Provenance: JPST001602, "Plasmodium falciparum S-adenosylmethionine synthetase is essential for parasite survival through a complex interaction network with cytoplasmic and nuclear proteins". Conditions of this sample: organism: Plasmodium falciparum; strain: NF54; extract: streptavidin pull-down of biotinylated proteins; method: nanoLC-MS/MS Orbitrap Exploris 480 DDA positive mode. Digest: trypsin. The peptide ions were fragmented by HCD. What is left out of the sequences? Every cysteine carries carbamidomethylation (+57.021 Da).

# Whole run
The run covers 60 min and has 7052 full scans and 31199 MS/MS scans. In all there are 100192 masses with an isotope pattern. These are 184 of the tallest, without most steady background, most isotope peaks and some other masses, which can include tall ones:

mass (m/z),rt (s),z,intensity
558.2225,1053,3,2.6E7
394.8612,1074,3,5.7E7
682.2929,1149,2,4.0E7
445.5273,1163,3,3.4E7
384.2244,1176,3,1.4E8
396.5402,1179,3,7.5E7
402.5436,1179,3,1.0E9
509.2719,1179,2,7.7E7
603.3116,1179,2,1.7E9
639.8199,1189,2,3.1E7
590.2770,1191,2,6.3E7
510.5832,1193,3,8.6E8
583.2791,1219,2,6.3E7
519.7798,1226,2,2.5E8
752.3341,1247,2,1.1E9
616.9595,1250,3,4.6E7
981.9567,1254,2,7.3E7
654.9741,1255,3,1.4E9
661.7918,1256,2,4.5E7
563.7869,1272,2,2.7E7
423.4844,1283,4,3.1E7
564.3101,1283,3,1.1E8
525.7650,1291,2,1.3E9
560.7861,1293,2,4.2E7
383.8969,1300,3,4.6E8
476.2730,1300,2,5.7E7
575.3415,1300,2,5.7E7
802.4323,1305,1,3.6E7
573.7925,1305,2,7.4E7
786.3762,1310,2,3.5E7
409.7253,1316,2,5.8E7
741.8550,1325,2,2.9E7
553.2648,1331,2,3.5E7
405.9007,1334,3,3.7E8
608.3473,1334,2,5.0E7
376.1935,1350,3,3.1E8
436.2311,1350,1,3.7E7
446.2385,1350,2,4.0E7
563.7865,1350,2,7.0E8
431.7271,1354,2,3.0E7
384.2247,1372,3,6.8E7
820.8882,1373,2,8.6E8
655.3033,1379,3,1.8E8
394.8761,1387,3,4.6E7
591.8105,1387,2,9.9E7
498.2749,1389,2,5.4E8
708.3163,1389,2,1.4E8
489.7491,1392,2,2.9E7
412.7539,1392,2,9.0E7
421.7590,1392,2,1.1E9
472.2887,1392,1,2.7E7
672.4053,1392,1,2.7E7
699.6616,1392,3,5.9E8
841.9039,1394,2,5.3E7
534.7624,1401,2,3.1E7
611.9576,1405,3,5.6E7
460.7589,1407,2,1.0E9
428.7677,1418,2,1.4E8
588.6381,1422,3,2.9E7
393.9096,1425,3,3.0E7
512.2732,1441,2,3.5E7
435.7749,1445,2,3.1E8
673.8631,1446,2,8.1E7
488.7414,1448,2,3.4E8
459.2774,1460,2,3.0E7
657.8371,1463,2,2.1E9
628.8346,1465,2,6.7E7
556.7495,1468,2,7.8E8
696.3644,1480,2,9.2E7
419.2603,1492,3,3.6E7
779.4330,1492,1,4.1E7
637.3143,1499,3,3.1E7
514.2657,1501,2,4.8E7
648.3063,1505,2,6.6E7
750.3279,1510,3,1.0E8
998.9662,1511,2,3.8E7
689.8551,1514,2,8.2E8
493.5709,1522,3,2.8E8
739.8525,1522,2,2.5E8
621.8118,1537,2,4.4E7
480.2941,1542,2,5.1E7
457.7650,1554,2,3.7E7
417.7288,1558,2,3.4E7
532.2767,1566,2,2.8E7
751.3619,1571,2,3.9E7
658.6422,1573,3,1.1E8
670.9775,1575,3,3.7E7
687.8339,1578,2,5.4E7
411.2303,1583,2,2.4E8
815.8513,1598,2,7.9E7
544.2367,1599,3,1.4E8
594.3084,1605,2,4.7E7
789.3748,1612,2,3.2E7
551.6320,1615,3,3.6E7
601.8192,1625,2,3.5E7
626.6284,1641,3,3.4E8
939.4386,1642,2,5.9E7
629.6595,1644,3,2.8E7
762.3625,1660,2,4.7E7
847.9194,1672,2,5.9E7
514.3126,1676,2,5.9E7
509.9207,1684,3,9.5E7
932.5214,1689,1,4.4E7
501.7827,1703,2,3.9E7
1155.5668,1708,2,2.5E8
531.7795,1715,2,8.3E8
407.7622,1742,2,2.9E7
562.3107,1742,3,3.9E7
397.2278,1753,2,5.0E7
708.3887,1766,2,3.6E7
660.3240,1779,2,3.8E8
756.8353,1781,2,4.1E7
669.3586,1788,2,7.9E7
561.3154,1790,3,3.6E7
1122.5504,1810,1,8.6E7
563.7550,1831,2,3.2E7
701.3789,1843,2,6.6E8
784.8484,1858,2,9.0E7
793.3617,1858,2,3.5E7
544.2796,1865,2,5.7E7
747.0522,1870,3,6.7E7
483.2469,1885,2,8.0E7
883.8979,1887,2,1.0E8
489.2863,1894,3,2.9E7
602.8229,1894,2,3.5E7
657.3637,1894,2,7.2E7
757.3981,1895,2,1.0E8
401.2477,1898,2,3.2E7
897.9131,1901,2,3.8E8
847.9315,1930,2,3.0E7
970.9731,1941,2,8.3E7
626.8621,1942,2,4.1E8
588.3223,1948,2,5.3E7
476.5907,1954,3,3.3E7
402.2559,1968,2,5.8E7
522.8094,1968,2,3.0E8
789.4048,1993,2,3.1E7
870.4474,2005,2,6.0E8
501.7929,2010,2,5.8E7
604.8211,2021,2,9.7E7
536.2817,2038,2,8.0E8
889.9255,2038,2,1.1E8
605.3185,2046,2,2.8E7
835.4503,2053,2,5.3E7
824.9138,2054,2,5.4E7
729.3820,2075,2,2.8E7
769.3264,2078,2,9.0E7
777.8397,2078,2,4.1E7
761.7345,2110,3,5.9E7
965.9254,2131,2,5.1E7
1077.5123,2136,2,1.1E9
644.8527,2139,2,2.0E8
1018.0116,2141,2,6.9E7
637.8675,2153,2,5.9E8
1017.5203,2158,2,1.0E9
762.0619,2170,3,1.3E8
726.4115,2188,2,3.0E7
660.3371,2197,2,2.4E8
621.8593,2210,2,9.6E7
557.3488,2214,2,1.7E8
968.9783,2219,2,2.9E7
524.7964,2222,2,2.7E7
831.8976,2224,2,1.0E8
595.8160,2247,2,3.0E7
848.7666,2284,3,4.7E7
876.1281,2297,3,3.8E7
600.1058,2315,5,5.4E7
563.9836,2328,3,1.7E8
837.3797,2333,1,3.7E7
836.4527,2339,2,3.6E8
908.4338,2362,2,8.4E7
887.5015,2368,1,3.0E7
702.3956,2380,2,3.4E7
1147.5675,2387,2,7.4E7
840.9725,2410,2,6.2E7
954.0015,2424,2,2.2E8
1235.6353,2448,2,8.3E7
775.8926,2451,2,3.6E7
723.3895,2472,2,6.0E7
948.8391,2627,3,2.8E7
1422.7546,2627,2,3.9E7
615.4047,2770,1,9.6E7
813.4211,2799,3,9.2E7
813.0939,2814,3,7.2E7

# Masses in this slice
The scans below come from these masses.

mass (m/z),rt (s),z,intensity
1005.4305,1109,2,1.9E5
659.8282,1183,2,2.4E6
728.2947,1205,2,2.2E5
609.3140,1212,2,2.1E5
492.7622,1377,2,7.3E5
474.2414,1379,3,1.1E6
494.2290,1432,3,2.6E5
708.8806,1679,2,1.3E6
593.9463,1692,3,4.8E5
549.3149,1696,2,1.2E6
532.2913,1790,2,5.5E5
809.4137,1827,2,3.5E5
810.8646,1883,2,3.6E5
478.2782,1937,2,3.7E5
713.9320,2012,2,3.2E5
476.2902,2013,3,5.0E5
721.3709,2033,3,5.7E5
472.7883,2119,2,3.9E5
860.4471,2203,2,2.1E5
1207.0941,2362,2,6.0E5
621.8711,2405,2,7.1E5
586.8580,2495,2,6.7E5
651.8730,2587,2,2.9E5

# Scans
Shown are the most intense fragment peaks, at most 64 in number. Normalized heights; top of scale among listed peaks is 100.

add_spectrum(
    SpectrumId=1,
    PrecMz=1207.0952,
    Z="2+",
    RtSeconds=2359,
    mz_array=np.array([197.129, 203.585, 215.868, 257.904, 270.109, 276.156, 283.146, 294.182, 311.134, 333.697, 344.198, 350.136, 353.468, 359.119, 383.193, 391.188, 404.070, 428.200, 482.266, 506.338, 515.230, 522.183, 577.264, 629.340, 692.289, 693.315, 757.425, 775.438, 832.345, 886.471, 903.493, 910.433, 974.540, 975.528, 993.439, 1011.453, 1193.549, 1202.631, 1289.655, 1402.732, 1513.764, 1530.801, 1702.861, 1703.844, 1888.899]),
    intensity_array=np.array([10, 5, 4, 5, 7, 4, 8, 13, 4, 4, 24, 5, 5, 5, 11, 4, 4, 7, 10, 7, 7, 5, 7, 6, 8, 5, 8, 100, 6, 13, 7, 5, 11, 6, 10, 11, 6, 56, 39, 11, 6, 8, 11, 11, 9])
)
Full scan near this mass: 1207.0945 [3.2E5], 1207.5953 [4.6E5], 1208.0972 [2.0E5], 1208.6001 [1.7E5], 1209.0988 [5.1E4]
Best match: ITFYGEGDQLSPMAQPGDLVFK [very strong]
What each peak is: 775.44 is y7; 1202.63 is y11; 1289.66 is y12; 344.20 is b3-H2O; 294.18 is y2; 886.47 is y8-NH3; 1402.73 is y13; 383.19 is internal PGDL; 1011.45 is b9; 974.54 is y9; 1702.86 is y16; 197.13 is b2-H2O; 993.44 is b9-H2O; 482.27 is internal PGDLV; 1888.90 is y18; 1530.80 is y14; 757.43 is y7-H2O; 903.49 is y8; 270.11 is internal PGD; 428.20 is internal PMAQ; 506.34 is y4; 1193.55 is b11-H2O; 1513.76 is y14-NH3; 359.12 is internal GEGD; 693.32 is b6-H2O; 350.14 is internal YGE

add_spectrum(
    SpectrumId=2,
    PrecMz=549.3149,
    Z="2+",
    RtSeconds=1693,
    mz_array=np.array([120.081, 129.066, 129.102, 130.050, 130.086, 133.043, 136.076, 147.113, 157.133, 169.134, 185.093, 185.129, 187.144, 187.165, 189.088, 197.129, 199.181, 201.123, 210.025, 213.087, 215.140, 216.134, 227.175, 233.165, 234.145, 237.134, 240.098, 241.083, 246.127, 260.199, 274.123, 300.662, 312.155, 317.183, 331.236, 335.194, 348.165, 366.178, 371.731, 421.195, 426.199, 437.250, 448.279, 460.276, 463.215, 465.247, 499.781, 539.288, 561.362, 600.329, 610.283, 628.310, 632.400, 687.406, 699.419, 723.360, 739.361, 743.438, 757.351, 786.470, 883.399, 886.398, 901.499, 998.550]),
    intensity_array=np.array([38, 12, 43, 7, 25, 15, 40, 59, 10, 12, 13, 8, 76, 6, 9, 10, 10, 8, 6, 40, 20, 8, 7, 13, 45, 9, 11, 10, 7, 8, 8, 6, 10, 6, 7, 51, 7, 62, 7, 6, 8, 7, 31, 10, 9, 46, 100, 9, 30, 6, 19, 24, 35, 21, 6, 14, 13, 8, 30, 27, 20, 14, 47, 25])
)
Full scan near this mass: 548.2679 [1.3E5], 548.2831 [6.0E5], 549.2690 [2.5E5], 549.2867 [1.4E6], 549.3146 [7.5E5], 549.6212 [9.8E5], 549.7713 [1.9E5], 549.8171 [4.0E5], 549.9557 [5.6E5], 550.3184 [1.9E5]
Best match: VPDVNIEAIK [very strong]
What each peak is: 499.78 is y9^2+; 147.11 is y1; 901.50 is y8; 129.10 is y1-H2O; 786.47 is y7; 998.55 is y9; 130.09 is y1-NH3; 687.41 is y6; 169.13 is a2; 312.16 is b3; 460.28 is y4; 197.13 is b2; 426.20 is internal PDVN; 260.20 is y2; 331.24 is y3

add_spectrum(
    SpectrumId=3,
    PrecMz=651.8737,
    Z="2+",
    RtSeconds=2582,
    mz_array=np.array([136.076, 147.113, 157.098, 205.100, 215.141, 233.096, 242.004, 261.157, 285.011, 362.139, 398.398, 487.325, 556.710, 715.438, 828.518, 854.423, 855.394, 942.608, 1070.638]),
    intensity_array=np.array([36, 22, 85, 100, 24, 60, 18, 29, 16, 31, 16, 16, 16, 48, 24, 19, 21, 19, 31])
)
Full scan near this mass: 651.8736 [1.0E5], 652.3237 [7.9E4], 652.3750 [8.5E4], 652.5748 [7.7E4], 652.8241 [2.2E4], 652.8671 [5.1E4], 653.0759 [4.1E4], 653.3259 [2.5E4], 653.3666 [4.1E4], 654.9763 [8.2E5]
Best match: TMELIVELLNK [very strong]
What each peak is: 205.10 is a2; 233.10 is b2; 715.44 is y6; 362.14 is b3; 1070.64 is y9; 261.16 is y2; 828.52 is y7; 147.11 is y1; 487.33 is y4

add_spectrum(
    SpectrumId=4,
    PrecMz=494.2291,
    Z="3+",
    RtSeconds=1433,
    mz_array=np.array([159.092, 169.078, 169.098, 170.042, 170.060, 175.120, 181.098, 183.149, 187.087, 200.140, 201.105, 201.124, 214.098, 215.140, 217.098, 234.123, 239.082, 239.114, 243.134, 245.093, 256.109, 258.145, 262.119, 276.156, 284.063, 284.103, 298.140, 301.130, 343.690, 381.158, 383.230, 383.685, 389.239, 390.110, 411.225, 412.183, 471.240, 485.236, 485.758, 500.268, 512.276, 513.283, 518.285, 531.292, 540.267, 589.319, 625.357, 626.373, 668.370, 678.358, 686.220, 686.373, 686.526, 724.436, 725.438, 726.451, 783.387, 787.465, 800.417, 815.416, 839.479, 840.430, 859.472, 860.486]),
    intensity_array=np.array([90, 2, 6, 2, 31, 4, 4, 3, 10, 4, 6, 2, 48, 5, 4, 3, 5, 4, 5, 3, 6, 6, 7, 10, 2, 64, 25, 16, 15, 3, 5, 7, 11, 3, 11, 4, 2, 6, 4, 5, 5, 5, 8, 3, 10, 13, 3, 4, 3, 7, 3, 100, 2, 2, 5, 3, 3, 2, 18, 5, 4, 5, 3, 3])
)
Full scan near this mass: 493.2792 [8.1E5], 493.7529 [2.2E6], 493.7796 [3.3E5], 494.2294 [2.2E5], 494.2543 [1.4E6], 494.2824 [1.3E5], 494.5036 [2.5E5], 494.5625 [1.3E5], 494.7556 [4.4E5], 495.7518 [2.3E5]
Best match: YCNDIHFINER [strong]
What each peak is: 678.36 is y5; 815.42 is y6; 513.28 is y4-H2O; 175.12 is y1; 531.29 is y4
Further peaks fit a co-eluting peptide: WNPAEIEK (2+), giving 276.16 is y2; 301.13 is b2; 389.24 is y3; 518.29 is y4; 589.32 is y5; 686.37 is y6; 800.42 is y7

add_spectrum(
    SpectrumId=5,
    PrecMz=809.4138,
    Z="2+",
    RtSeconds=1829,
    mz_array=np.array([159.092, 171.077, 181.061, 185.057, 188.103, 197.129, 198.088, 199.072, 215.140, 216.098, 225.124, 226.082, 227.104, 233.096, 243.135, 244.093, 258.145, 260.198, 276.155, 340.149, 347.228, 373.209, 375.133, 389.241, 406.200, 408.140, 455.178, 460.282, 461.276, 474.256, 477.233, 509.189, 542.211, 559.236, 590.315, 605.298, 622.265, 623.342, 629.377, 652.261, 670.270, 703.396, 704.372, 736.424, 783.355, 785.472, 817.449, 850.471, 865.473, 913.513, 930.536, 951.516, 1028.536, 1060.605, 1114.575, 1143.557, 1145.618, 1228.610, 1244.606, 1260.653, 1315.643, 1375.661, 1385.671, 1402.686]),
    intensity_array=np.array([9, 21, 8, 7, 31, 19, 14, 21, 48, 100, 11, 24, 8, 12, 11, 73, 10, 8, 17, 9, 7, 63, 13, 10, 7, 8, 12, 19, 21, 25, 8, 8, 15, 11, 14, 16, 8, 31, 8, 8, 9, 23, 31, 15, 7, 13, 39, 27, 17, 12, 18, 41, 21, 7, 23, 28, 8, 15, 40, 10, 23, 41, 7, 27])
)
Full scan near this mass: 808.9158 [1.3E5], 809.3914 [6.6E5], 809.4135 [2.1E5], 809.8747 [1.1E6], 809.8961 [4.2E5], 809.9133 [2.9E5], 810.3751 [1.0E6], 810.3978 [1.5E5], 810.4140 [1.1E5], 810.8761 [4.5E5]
Best match: ELDDSQIIVMTPEK [strong]
What each peak is: 373.21 is y3; 215.14 is a2; 817.45 is y7; 704.37 is y6; 474.26 is y4; 930.54 is y8; 276.16 is y2; 605.30 is y5; 542.21 is b5-H2O; 913.51 is y8-NH3; 455.18 is b4-H2O; 243.14 is b2; 225.12 is b2-H2O; 258.15 is y2-H2O; 1260.65 is y11; 340.15 is b3-H2O; 670.27 is b6-H2O; 1145.62 is y10; 783.36 is b7-H2O
Further peaks fit a co-eluting peptide: NTSSNYTFLENSLK (2+), giving 216.10 is b2; 260.20 is y2; 347.23 is y3; 590.32 is y5; 703.40 is y6; 850.47 is y7; 951.52 is y8; 1114.58 is y9; 1402.69 is y12

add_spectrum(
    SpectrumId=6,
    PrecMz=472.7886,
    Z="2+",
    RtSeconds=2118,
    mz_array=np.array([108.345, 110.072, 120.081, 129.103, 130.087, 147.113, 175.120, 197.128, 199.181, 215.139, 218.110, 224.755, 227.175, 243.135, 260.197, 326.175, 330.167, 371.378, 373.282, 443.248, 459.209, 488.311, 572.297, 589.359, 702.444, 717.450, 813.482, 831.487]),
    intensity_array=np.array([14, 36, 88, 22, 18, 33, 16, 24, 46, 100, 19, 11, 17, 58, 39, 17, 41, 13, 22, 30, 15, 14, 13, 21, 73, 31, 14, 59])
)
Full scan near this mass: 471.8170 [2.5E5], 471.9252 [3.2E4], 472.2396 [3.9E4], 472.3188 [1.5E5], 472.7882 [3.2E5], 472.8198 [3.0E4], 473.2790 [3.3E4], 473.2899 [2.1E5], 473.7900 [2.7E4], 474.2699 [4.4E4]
Best match: IELTDILK [very strong]
What each peak is: 215.14 is a2; 702.44 is y6; 831.49 is y7; 243.14 is b2; 199.18 is internal IL-CO; 330.17 is internal LTD; 260.20 is y2; 147.11 is y1; 129.10 is y1-H2O; 373.28 is y3; 589.36 is y5; 130.09 is y1-NH3; 227.18 is internal IL; 459.21 is internal ELTD; 813.48 is y7-H2O; 488.31 is y4; 572.30 is b5

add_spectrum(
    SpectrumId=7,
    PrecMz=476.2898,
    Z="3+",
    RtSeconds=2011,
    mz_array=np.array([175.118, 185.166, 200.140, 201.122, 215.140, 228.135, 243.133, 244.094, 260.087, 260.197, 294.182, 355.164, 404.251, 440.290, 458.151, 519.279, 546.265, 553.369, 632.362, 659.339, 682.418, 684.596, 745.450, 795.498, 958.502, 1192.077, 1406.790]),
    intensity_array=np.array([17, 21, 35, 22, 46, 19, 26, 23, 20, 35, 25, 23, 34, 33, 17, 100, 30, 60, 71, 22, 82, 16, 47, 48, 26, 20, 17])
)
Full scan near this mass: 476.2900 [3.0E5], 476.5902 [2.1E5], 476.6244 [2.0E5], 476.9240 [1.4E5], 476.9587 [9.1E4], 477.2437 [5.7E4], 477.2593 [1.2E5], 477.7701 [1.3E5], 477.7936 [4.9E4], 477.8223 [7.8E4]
Best match: KPITIELLDGSIK [very strong]
What each peak is: 519.28 is y5; 682.42 is b6; 632.36 is y6; 553.37 is b5; 795.50 is b7; 745.45 is y7; 215.14 is internal IT; 260.20 is y2; 404.25 is y4; 440.29 is b4; 243.13 is internal IE; 201.12 is internal SI; 260.09 is internal DGS

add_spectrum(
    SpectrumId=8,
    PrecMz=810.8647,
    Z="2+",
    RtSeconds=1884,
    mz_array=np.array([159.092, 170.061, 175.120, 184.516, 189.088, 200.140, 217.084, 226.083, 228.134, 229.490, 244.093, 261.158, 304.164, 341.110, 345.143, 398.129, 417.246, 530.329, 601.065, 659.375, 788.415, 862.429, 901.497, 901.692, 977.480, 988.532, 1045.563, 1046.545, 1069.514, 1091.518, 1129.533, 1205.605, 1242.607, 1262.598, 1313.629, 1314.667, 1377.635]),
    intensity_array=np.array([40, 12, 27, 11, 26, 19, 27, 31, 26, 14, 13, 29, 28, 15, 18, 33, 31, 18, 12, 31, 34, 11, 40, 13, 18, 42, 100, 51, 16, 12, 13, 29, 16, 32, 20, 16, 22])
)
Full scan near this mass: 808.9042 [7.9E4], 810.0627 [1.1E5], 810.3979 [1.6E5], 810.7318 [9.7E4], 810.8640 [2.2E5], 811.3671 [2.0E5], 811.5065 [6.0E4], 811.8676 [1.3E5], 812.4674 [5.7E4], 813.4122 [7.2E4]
Best match: ENDGCGSLEELIER [very strong]
What each peak is: 1045.56 is y9; 988.53 is y8; 901.50 is y7; 788.42 is y6; 398.13 is b4-H2O; 1262.60 is y11; 417.25 is y3; 226.08 is b2-H2O; 659.38 is y5; 1205.61 is y10; 304.16 is y2; 175.12 is y1; 1377.64 is y12; 530.33 is y4; 341.11 is b3-H2O; 244.09 is b2

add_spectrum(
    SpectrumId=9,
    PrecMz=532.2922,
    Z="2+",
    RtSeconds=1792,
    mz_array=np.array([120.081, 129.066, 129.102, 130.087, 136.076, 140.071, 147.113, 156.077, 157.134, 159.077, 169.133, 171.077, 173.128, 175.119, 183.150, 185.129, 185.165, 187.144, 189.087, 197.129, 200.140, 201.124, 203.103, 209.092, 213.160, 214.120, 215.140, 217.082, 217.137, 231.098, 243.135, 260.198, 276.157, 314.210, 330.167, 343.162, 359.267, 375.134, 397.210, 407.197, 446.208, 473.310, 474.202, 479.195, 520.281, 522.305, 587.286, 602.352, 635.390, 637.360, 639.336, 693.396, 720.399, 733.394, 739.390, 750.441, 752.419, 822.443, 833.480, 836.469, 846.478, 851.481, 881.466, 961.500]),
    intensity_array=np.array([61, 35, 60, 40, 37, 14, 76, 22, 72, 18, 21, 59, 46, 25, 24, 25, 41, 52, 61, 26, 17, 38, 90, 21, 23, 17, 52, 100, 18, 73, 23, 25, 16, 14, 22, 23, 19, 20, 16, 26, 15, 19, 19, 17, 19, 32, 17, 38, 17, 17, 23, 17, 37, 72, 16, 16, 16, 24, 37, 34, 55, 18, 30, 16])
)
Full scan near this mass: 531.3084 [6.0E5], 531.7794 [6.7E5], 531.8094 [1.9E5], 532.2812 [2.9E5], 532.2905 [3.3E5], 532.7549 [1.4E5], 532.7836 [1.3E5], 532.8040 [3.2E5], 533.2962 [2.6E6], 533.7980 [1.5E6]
Best match: TELSIIMEK [very strong]
What each peak is: 203.10 is a2; 147.11 is y1; 231.10 is b2; 129.10 is y1-H2O; 130.09 is y1-NH3; 720.40 is y6; 833.48 is y7; 407.20 is y3; 520.28 is y4; 276.16 is y2
Further peaks fit a co-eluting peptide: TDLMENVIK (2+), giving 217.08 is b2; 260.20 is y2; 330.17 is b3; 359.27 is y3; 473.31 is y4; 602.35 is y5; 733.39 is y6; 846.48 is y7; 961.50 is y8

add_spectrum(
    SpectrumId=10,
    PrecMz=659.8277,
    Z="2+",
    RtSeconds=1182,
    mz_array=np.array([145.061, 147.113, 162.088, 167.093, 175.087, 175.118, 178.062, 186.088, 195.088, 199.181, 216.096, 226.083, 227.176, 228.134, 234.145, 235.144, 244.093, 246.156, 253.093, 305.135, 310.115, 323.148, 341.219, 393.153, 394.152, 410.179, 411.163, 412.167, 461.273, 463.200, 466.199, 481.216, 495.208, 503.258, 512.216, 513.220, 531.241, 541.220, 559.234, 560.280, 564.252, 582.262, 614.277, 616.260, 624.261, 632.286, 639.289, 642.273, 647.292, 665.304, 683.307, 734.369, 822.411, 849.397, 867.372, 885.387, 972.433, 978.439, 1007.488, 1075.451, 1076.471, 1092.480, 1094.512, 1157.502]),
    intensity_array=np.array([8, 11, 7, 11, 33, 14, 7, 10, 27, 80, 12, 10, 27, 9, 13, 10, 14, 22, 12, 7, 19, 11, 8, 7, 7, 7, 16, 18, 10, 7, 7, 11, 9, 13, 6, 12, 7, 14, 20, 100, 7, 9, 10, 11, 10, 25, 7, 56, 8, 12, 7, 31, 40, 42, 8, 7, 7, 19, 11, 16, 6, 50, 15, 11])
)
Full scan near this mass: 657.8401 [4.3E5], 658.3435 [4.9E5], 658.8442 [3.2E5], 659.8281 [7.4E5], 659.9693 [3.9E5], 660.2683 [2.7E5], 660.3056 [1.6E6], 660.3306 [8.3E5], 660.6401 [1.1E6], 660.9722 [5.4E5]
Best match: LLNEDGSENLSK [very strong]
What each peak is: 199.18 is a2; 1092.48 is y10; 849.40 is y8; 734.37 is y7; 227.18 is b2; 978.44 is y9; 1075.45 is y10-NH3; 234.15 is y2; 147.11 is y1; 461.27 is y4; 341.22 is b3; 972.43 is b9

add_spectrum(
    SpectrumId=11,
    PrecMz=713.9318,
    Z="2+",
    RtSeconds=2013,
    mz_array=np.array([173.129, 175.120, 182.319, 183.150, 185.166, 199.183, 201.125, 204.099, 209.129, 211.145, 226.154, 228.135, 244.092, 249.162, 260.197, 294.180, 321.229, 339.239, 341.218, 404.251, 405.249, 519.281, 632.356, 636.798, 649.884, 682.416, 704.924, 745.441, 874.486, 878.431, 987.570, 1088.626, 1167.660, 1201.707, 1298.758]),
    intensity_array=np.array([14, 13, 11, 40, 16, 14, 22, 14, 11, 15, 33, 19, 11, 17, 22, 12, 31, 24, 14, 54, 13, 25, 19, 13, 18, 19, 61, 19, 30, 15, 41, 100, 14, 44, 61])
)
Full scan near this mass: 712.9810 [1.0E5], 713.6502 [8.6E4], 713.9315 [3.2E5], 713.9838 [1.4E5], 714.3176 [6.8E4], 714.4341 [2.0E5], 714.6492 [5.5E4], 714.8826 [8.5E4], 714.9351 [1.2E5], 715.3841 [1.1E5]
Same neutral mass as scan 7, at another charge and at about the same time. The peaks in common include that scan's b6, y2, y4, y5, y6 and y7.
Best match: KPITIELLDGSIK [very strong]
What each peak is: 1088.63 is y10; 1298.76 is y12; 704.92 is precursor-H2O^2+; 404.25 is y4; 1201.71 is y11; 987.57 is y9; 183.15 is internal PI-CO; 226.15 is b2; 321.23 is b3-H2O; 874.49 is y8; 519.28 is y5; 339.24 is b3; 260.20 is y2; 201.13 is internal SI; 632.36 is y6; 682.42 is b6; 745.44 is y7; 649.88 is y12^2+; 211.15 is internal PI; 173.13 is internal SI-CO; 1167.66 is b11; 209.13 is b2-NH3

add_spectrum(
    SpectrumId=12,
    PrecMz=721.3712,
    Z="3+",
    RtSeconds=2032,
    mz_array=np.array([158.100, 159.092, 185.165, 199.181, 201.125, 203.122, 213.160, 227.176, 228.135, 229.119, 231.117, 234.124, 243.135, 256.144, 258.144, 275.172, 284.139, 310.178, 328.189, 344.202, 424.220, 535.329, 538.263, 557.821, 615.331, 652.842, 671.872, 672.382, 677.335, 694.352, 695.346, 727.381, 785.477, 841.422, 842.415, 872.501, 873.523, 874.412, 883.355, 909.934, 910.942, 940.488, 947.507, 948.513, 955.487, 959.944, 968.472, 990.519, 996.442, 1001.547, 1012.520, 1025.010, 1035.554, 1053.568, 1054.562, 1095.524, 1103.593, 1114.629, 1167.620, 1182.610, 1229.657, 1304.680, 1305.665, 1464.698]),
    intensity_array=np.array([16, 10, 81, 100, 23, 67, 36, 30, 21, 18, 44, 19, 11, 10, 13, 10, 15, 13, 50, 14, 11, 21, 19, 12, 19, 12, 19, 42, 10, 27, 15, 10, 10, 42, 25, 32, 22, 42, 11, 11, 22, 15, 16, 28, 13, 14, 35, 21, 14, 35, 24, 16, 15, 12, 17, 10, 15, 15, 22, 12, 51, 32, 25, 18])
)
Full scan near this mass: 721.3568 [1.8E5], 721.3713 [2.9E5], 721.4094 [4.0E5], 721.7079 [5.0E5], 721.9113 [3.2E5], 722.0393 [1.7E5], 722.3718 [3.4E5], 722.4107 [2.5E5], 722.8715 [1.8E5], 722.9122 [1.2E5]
Best match: ILDDSNSIHNLVFGVNNYK [very strong]
What each peak is: 199.18 is a2; 841.42 is y7; 968.47 is y17^2+; 1304.68 is y11; 227.18 is b2; 694.35 is y6; 910.94 is y16^2+; 1167.62 is y10; 538.26 is y4; 1025.01 is y18^2+; 940.49 is y8; 959.94 is y17-NH3^2+; 310.18 is y2; 652.84 is y11^2+; 1053.57 is y9; 424.22 is y3; 677.34 is y6-NH3
Further peaks fit a co-eluting peptide: VLDLESIHFIQK (2+), giving 213.16 is b2; 275.17 is y2; 328.19 is b3; 672.38 is y5; 872.50 is y7; 1001.55 is y8; 1054.56 is b9; 1114.63 is y9; 1229.66 is y10

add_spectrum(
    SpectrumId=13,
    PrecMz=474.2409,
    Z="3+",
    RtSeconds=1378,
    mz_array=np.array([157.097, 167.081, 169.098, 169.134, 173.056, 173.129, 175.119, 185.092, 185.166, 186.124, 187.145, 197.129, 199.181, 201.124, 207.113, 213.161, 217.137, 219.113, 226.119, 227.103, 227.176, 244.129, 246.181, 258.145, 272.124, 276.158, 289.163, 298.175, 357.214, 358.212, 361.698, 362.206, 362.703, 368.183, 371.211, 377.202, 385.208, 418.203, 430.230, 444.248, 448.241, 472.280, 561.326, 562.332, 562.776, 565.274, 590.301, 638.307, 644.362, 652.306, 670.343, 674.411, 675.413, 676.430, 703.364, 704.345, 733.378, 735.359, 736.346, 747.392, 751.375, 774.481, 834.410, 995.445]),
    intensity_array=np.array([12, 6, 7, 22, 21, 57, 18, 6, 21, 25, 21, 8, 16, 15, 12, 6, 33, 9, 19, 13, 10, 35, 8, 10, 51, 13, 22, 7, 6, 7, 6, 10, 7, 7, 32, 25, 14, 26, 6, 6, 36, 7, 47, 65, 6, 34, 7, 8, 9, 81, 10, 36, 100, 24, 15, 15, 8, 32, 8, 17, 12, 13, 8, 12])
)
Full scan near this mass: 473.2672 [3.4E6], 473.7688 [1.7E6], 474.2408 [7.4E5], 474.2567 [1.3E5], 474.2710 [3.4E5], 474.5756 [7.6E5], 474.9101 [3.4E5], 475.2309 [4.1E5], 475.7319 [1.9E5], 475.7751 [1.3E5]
Best match: PSLKDEVSFENR [very strong]
What each peak is: 652.31 is y5; 565.27 is y4; 418.20 is y3; 289.16 is y2; 175.12 is y1; 385.21 is b7^2+; 157.10 is a2; 995.45 is y8; 751.38 is y6; 670.34 is b6; 298.18 is b3; 185.09 is b2; 444.25 is internal SLKD; 357.21 is internal LKD; 167.08 is b2-H2O

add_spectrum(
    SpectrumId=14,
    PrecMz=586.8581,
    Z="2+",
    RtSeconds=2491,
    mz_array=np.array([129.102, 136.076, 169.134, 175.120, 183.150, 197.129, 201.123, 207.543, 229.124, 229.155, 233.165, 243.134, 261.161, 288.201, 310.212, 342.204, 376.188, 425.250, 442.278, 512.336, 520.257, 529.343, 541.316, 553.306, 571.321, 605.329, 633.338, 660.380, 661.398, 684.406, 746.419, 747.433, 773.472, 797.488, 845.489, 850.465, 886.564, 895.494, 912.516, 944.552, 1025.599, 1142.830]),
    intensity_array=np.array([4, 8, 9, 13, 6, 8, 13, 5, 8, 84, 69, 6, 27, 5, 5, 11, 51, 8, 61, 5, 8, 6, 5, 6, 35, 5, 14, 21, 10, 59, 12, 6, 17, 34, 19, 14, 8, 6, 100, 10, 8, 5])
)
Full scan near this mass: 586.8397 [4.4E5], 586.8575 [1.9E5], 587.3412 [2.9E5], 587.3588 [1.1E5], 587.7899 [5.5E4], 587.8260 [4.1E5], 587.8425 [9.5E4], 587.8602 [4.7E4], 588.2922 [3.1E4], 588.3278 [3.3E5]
Best match: IDGPHLIVVPL [very strong]
What each peak is: 229.16 is y2; 845.49 is b8; 633.34 is b6; 201.12 is a2; 746.42 is b7; 944.55 is b9; 520.26 is b5; 310.21 is y3-H2O

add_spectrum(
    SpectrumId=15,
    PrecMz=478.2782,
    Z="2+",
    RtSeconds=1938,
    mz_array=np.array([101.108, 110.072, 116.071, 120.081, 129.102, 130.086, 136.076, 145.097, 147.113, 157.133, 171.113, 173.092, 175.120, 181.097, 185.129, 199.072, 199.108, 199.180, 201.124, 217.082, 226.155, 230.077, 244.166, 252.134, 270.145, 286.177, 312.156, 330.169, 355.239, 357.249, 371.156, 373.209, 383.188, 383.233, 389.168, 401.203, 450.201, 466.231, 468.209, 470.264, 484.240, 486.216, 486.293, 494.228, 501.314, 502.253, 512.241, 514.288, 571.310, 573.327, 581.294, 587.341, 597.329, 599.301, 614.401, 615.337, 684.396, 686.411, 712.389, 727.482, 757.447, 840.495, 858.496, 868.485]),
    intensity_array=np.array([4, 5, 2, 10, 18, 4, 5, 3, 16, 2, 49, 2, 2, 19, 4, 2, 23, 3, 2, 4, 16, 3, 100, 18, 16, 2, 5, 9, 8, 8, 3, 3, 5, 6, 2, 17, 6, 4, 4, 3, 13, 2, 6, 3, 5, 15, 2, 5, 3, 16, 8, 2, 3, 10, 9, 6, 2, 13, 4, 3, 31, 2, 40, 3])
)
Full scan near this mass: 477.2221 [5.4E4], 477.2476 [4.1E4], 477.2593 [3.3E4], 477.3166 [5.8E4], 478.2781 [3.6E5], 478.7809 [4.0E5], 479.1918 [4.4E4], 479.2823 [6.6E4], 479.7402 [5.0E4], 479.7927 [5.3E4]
Best match: PTAISEIPK [very strong]
What each peak is: 244.17 is y2; 171.11 is a2; 858.50 is y8; 757.45 is y7; 199.11 is b2; 181.10 is b2-H2O; 129.10 is y1-H2O; 252.13 is b3-H2O; 401.20 is internal AISE; 270.15 is b3; 147.11 is y1; 226.16 is y2-H2O; 573.33 is y5; 686.41 is y6; 599.30 is b6; 330.17 is internal ISE; 581.29 is b6-H2O; 357.25 is y3; 486.29 is y4; 383.23 is b4; 312.16 is internal ISE-H2O; 130.09 is y1-NH3; 712.39 is b7; 185.13 is internal AI; 101.11 is K immonium; 217.08 is internal SE; 571.31 is a6; 145.10 is internal TA-CO; 373.21 is internal TAIS; 470.26 is b5; 199.07 is internal SE-H2O; 286.18 is internal TAI; 157.13 is internal AI-CO; 201.12 is internal IS; 684.40 is a7; 173.09 is internal TA

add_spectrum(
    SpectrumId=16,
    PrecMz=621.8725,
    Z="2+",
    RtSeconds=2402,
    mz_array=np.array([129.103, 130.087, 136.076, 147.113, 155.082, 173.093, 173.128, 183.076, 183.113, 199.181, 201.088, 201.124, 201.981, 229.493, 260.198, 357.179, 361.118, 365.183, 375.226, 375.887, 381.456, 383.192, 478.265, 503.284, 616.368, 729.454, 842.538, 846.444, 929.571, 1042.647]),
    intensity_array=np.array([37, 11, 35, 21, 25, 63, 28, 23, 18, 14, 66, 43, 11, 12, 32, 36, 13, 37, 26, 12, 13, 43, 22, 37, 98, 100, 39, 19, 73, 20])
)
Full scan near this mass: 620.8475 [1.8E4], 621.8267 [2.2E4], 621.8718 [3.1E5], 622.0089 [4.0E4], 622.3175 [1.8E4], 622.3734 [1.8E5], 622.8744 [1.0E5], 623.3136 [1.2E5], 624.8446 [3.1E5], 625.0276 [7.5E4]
Best match: EALSLILQDLK [very strong]
What each peak is: 729.45 is y6; 616.37 is y5; 929.57 is y8; 201.09 is b2; 173.09 is a2; 201.12 is internal LS; 383.19 is b4-H2O; 842.54 is y7; 503.28 is y4; 129.10 is y1-H2O; 357.18 is internal LQD; 260.20 is y2; 173.13 is internal LS-CO; 375.23 is y3; 183.08 is b2-H2O; 147.11 is y1; 1042.65 is y9; 183.11 is internal LS-H2O; 130.09 is y1-NH3

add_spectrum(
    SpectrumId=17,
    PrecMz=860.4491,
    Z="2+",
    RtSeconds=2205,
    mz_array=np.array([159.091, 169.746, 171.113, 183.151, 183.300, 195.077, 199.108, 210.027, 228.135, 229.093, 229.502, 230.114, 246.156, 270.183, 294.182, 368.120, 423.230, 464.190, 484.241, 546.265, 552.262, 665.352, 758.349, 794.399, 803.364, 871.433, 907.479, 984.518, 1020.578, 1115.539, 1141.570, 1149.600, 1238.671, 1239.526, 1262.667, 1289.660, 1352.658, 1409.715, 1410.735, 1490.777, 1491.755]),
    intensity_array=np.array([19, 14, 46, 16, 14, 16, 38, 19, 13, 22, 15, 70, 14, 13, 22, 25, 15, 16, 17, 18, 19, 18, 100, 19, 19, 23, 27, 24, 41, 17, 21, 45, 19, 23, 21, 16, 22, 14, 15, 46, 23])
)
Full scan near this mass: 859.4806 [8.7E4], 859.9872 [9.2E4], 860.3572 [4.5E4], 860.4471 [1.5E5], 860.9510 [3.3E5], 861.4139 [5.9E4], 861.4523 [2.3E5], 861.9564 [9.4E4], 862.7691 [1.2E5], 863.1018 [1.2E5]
Best match: TQNNLEILELEEFK [very strong]
What each peak is: 230.11 is b2; 1490.78 is y12; 1149.60 is y9; 1020.58 is y8; 907.48 is y7; 294.18 is y2; 1262.67 is y10; 794.40 is y6; 552.26 is y4; 665.35 is y5; 423.23 is y3

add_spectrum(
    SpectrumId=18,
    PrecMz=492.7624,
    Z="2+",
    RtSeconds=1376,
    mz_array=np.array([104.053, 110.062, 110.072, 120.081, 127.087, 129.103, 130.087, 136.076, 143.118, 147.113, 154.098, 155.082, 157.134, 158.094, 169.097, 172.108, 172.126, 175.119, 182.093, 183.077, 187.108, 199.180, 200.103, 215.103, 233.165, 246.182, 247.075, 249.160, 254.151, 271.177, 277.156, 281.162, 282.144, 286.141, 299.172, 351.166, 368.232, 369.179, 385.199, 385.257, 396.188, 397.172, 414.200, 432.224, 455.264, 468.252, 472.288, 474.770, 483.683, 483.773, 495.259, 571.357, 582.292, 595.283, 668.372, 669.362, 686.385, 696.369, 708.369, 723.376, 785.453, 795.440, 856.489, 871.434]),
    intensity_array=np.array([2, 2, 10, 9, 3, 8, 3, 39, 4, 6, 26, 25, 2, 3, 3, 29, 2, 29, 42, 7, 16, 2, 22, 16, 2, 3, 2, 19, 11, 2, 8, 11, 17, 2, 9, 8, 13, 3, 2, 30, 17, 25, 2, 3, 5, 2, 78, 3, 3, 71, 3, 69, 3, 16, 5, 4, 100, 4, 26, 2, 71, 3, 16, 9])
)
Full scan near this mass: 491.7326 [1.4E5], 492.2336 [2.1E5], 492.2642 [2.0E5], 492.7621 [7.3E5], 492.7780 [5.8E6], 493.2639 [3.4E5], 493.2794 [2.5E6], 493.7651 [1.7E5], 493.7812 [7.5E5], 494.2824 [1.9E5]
Best match: LYIYQER [moderate]
What each peak is: 136.08 is Y immonium; 175.12 is y1; 708.37 is y5; 249.16 is a2; 595.28 is y4; 871.43 is y6; 277.16 is b2; 158.09 is y1-NH3; 432.22 is y3

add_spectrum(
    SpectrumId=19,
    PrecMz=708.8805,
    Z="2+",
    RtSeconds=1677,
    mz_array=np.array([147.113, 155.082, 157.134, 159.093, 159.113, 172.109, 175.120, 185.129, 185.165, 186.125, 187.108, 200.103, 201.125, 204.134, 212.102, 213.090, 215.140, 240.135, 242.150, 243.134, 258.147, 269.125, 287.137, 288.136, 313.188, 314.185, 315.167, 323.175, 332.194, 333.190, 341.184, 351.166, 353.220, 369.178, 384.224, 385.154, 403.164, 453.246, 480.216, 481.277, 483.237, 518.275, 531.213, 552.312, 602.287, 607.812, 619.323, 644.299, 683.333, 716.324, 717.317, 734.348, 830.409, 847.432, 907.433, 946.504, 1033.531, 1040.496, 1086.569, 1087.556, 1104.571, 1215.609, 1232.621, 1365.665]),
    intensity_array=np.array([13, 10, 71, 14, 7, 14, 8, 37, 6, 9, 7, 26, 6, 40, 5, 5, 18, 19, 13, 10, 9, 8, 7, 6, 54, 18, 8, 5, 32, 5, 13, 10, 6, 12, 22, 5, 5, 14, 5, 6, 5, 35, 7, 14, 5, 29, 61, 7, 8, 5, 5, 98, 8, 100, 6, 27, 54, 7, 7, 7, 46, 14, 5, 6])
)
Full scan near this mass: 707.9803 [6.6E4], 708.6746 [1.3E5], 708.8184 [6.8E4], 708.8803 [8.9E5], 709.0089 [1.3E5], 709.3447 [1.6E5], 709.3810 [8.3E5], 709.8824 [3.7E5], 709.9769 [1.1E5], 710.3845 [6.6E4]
Best match: ALQASVLN(deam)TWQGK [very strong]
What each peak is: 847.43 is y7; 734.35 is y6; 157.13 is a2; 619.32 is y5; 313.19 is b3; 1033.53 is y9; 1104.57 is y10; 204.13 is y2; 185.13 is b2; 518.28 is y4; 332.19 is y3; 607.81 is y11-H2O^2+; 946.50 is y8; 200.10 is internal QA; 384.22 is b4; 240.14 is internal ASV-H2O; 314.19 is y3-H2O; 552.31 is b6-H2O; 453.25 is b5-H2O; 1215.61 is y11-NH3; 172.11 is internal QA-CO; 159.09 is W immonium; 147.11 is y1; 242.15 is internal LQ; 186.13 is y2-H2O; 258.15 is internal ASV; 269.13 is internal QAS-H2O; 830.41 is y7-NH3; 315.17 is y3-NH3; 1086.57 is y10-H2O; 287.14 is internal QAS; 187.11 is y2-NH3; 288.14 is internal TW; 1232.62 is y11; 717.32 is y6-NH3; 385.15 is internal N(deam)TW-H2O; 403.16 is internal N(deam)TW

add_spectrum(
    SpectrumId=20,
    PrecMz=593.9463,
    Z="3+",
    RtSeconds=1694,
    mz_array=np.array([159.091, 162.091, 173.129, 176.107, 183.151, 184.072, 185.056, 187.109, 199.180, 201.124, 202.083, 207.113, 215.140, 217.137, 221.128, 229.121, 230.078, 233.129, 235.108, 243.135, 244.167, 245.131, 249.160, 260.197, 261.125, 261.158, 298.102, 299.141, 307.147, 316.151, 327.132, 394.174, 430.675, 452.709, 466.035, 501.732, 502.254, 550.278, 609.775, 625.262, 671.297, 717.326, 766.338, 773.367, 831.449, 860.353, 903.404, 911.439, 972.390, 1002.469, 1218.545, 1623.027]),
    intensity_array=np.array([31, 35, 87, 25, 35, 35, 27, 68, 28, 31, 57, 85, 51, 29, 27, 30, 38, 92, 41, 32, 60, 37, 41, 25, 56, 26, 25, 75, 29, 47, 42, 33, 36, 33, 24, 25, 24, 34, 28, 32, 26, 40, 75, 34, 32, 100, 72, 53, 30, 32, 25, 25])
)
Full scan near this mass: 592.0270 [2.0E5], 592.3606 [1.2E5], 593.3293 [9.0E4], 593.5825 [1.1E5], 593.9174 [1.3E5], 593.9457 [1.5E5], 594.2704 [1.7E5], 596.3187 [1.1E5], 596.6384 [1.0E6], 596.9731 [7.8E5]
Best match: FSIDVTDVHGDSISCK [strong]
What each peak is: 207.11 is a2; 766.34 is y7; 903.40 is y8; 316.15 is internal SID; 235.11 is b2; 245.13 is y4-H2O^2+; 773.37 is y14^2+; 394.17 is y3; 1002.47 is y9; 307.15 is y2; 609.78 is y11^2+; 1218.55 is y11; 501.73 is y9^2+

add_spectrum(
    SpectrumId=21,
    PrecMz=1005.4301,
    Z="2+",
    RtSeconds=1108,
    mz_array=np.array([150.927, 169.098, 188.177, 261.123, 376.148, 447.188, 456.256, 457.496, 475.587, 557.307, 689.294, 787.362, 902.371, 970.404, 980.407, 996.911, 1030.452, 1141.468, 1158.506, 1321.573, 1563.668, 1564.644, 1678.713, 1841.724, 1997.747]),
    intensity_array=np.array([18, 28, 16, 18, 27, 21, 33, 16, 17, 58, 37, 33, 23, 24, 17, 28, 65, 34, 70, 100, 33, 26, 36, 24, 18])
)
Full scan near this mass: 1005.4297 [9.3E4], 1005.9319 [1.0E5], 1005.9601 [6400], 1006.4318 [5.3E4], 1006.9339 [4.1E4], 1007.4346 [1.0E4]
Best match: APYDNQYQQDDDTPSPR [very strong]
What each peak is: 1321.57 is y11; 1158.51 is y10; 1030.45 is y9; 557.31 is y5; 689.29 is b6; 1678.71 is y14; 1141.47 is y10-NH3; 1563.67 is y13; 787.36 is y7; 456.26 is y4; 996.91 is precursor-NH3^2+; 169.10 is b2; 1841.72 is y15; 902.37 is y8; 447.19 is b4; 261.12 is internal PY; 980.41 is b8

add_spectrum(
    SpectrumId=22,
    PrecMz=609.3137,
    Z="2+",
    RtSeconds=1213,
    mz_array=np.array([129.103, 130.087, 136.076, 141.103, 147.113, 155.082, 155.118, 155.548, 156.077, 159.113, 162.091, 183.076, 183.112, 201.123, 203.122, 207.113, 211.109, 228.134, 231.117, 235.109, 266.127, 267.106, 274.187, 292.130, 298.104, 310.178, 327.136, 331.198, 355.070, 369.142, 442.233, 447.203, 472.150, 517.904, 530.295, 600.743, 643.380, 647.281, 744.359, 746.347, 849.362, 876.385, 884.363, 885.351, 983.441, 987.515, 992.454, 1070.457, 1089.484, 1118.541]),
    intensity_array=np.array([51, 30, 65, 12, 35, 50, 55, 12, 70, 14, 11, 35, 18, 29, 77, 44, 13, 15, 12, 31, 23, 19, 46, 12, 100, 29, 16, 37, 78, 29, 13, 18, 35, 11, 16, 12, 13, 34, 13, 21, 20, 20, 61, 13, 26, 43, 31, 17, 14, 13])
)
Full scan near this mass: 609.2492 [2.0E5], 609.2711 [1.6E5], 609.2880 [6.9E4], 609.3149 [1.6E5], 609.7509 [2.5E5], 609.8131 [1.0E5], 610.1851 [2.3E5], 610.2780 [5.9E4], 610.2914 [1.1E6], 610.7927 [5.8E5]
Best match: VMGDTALAQPSK [strong]
What each peak is: 203.12 is a2; 129.10 is y1-H2O; 987.52 is y10; 331.20 is y3; 147.11 is y1; 130.09 is y1-NH3; 530.30 is y5; 442.23 is y4-NH3; 643.38 is y6; 231.12 is b2

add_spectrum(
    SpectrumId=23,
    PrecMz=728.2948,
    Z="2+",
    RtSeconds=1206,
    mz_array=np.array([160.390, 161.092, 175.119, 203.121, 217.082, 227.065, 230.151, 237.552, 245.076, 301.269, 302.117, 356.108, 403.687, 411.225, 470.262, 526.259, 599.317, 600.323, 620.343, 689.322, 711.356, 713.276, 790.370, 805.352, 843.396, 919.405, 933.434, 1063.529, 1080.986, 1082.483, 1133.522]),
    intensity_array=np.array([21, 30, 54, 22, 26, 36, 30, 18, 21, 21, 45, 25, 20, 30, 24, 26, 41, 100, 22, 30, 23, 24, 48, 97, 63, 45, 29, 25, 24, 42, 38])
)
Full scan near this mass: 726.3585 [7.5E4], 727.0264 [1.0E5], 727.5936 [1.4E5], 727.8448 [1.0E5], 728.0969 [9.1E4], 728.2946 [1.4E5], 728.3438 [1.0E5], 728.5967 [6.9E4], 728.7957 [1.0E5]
Best match: EDEYETYDTYK [very strong]
What each peak is: 790.37 is y6; 919.41 is y7; 1082.48 is y8; 227.07 is b2-H2O; 411.23 is y3; 689.32 is y5; 217.08 is a2; 526.26 is y4; 356.11 is b3-H2O; 245.08 is b2

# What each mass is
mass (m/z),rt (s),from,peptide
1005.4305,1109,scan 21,APYDNQYQQDDDTPSPR
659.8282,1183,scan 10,LLNEDGSENLSK
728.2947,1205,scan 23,EDEYETYDTYK
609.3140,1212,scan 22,VMGDTALAQPSK
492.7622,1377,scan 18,LYIYQER (uncertain)
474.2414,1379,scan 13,PSLKDEVSFENR
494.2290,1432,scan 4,YCNDIHFINER
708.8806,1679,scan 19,ALQASVLN(deam)TWQGK
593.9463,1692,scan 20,FSIDVTDVHGDSISCK
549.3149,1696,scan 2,VPDVNIEAIK
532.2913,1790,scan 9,TELSIIMEK
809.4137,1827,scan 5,ELDDSQIIVMTPEK
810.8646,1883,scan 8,ENDGCGSLEELIER
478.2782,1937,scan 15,PTAISEIPK
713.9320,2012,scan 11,KPITIELLDGSIK
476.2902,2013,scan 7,KPITIELLDGSIK
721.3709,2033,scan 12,ILDDSNSIHNLVFGVNNYK
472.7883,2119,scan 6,IELTDILK
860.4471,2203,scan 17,TQNNLEILELEEFK
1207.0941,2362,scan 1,ITFYGEGDQLSPMAQPGDLVFK
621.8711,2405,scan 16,EALSLILQDLK
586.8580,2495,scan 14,IDGPHLIVVPL
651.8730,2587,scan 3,TMELIVELLNK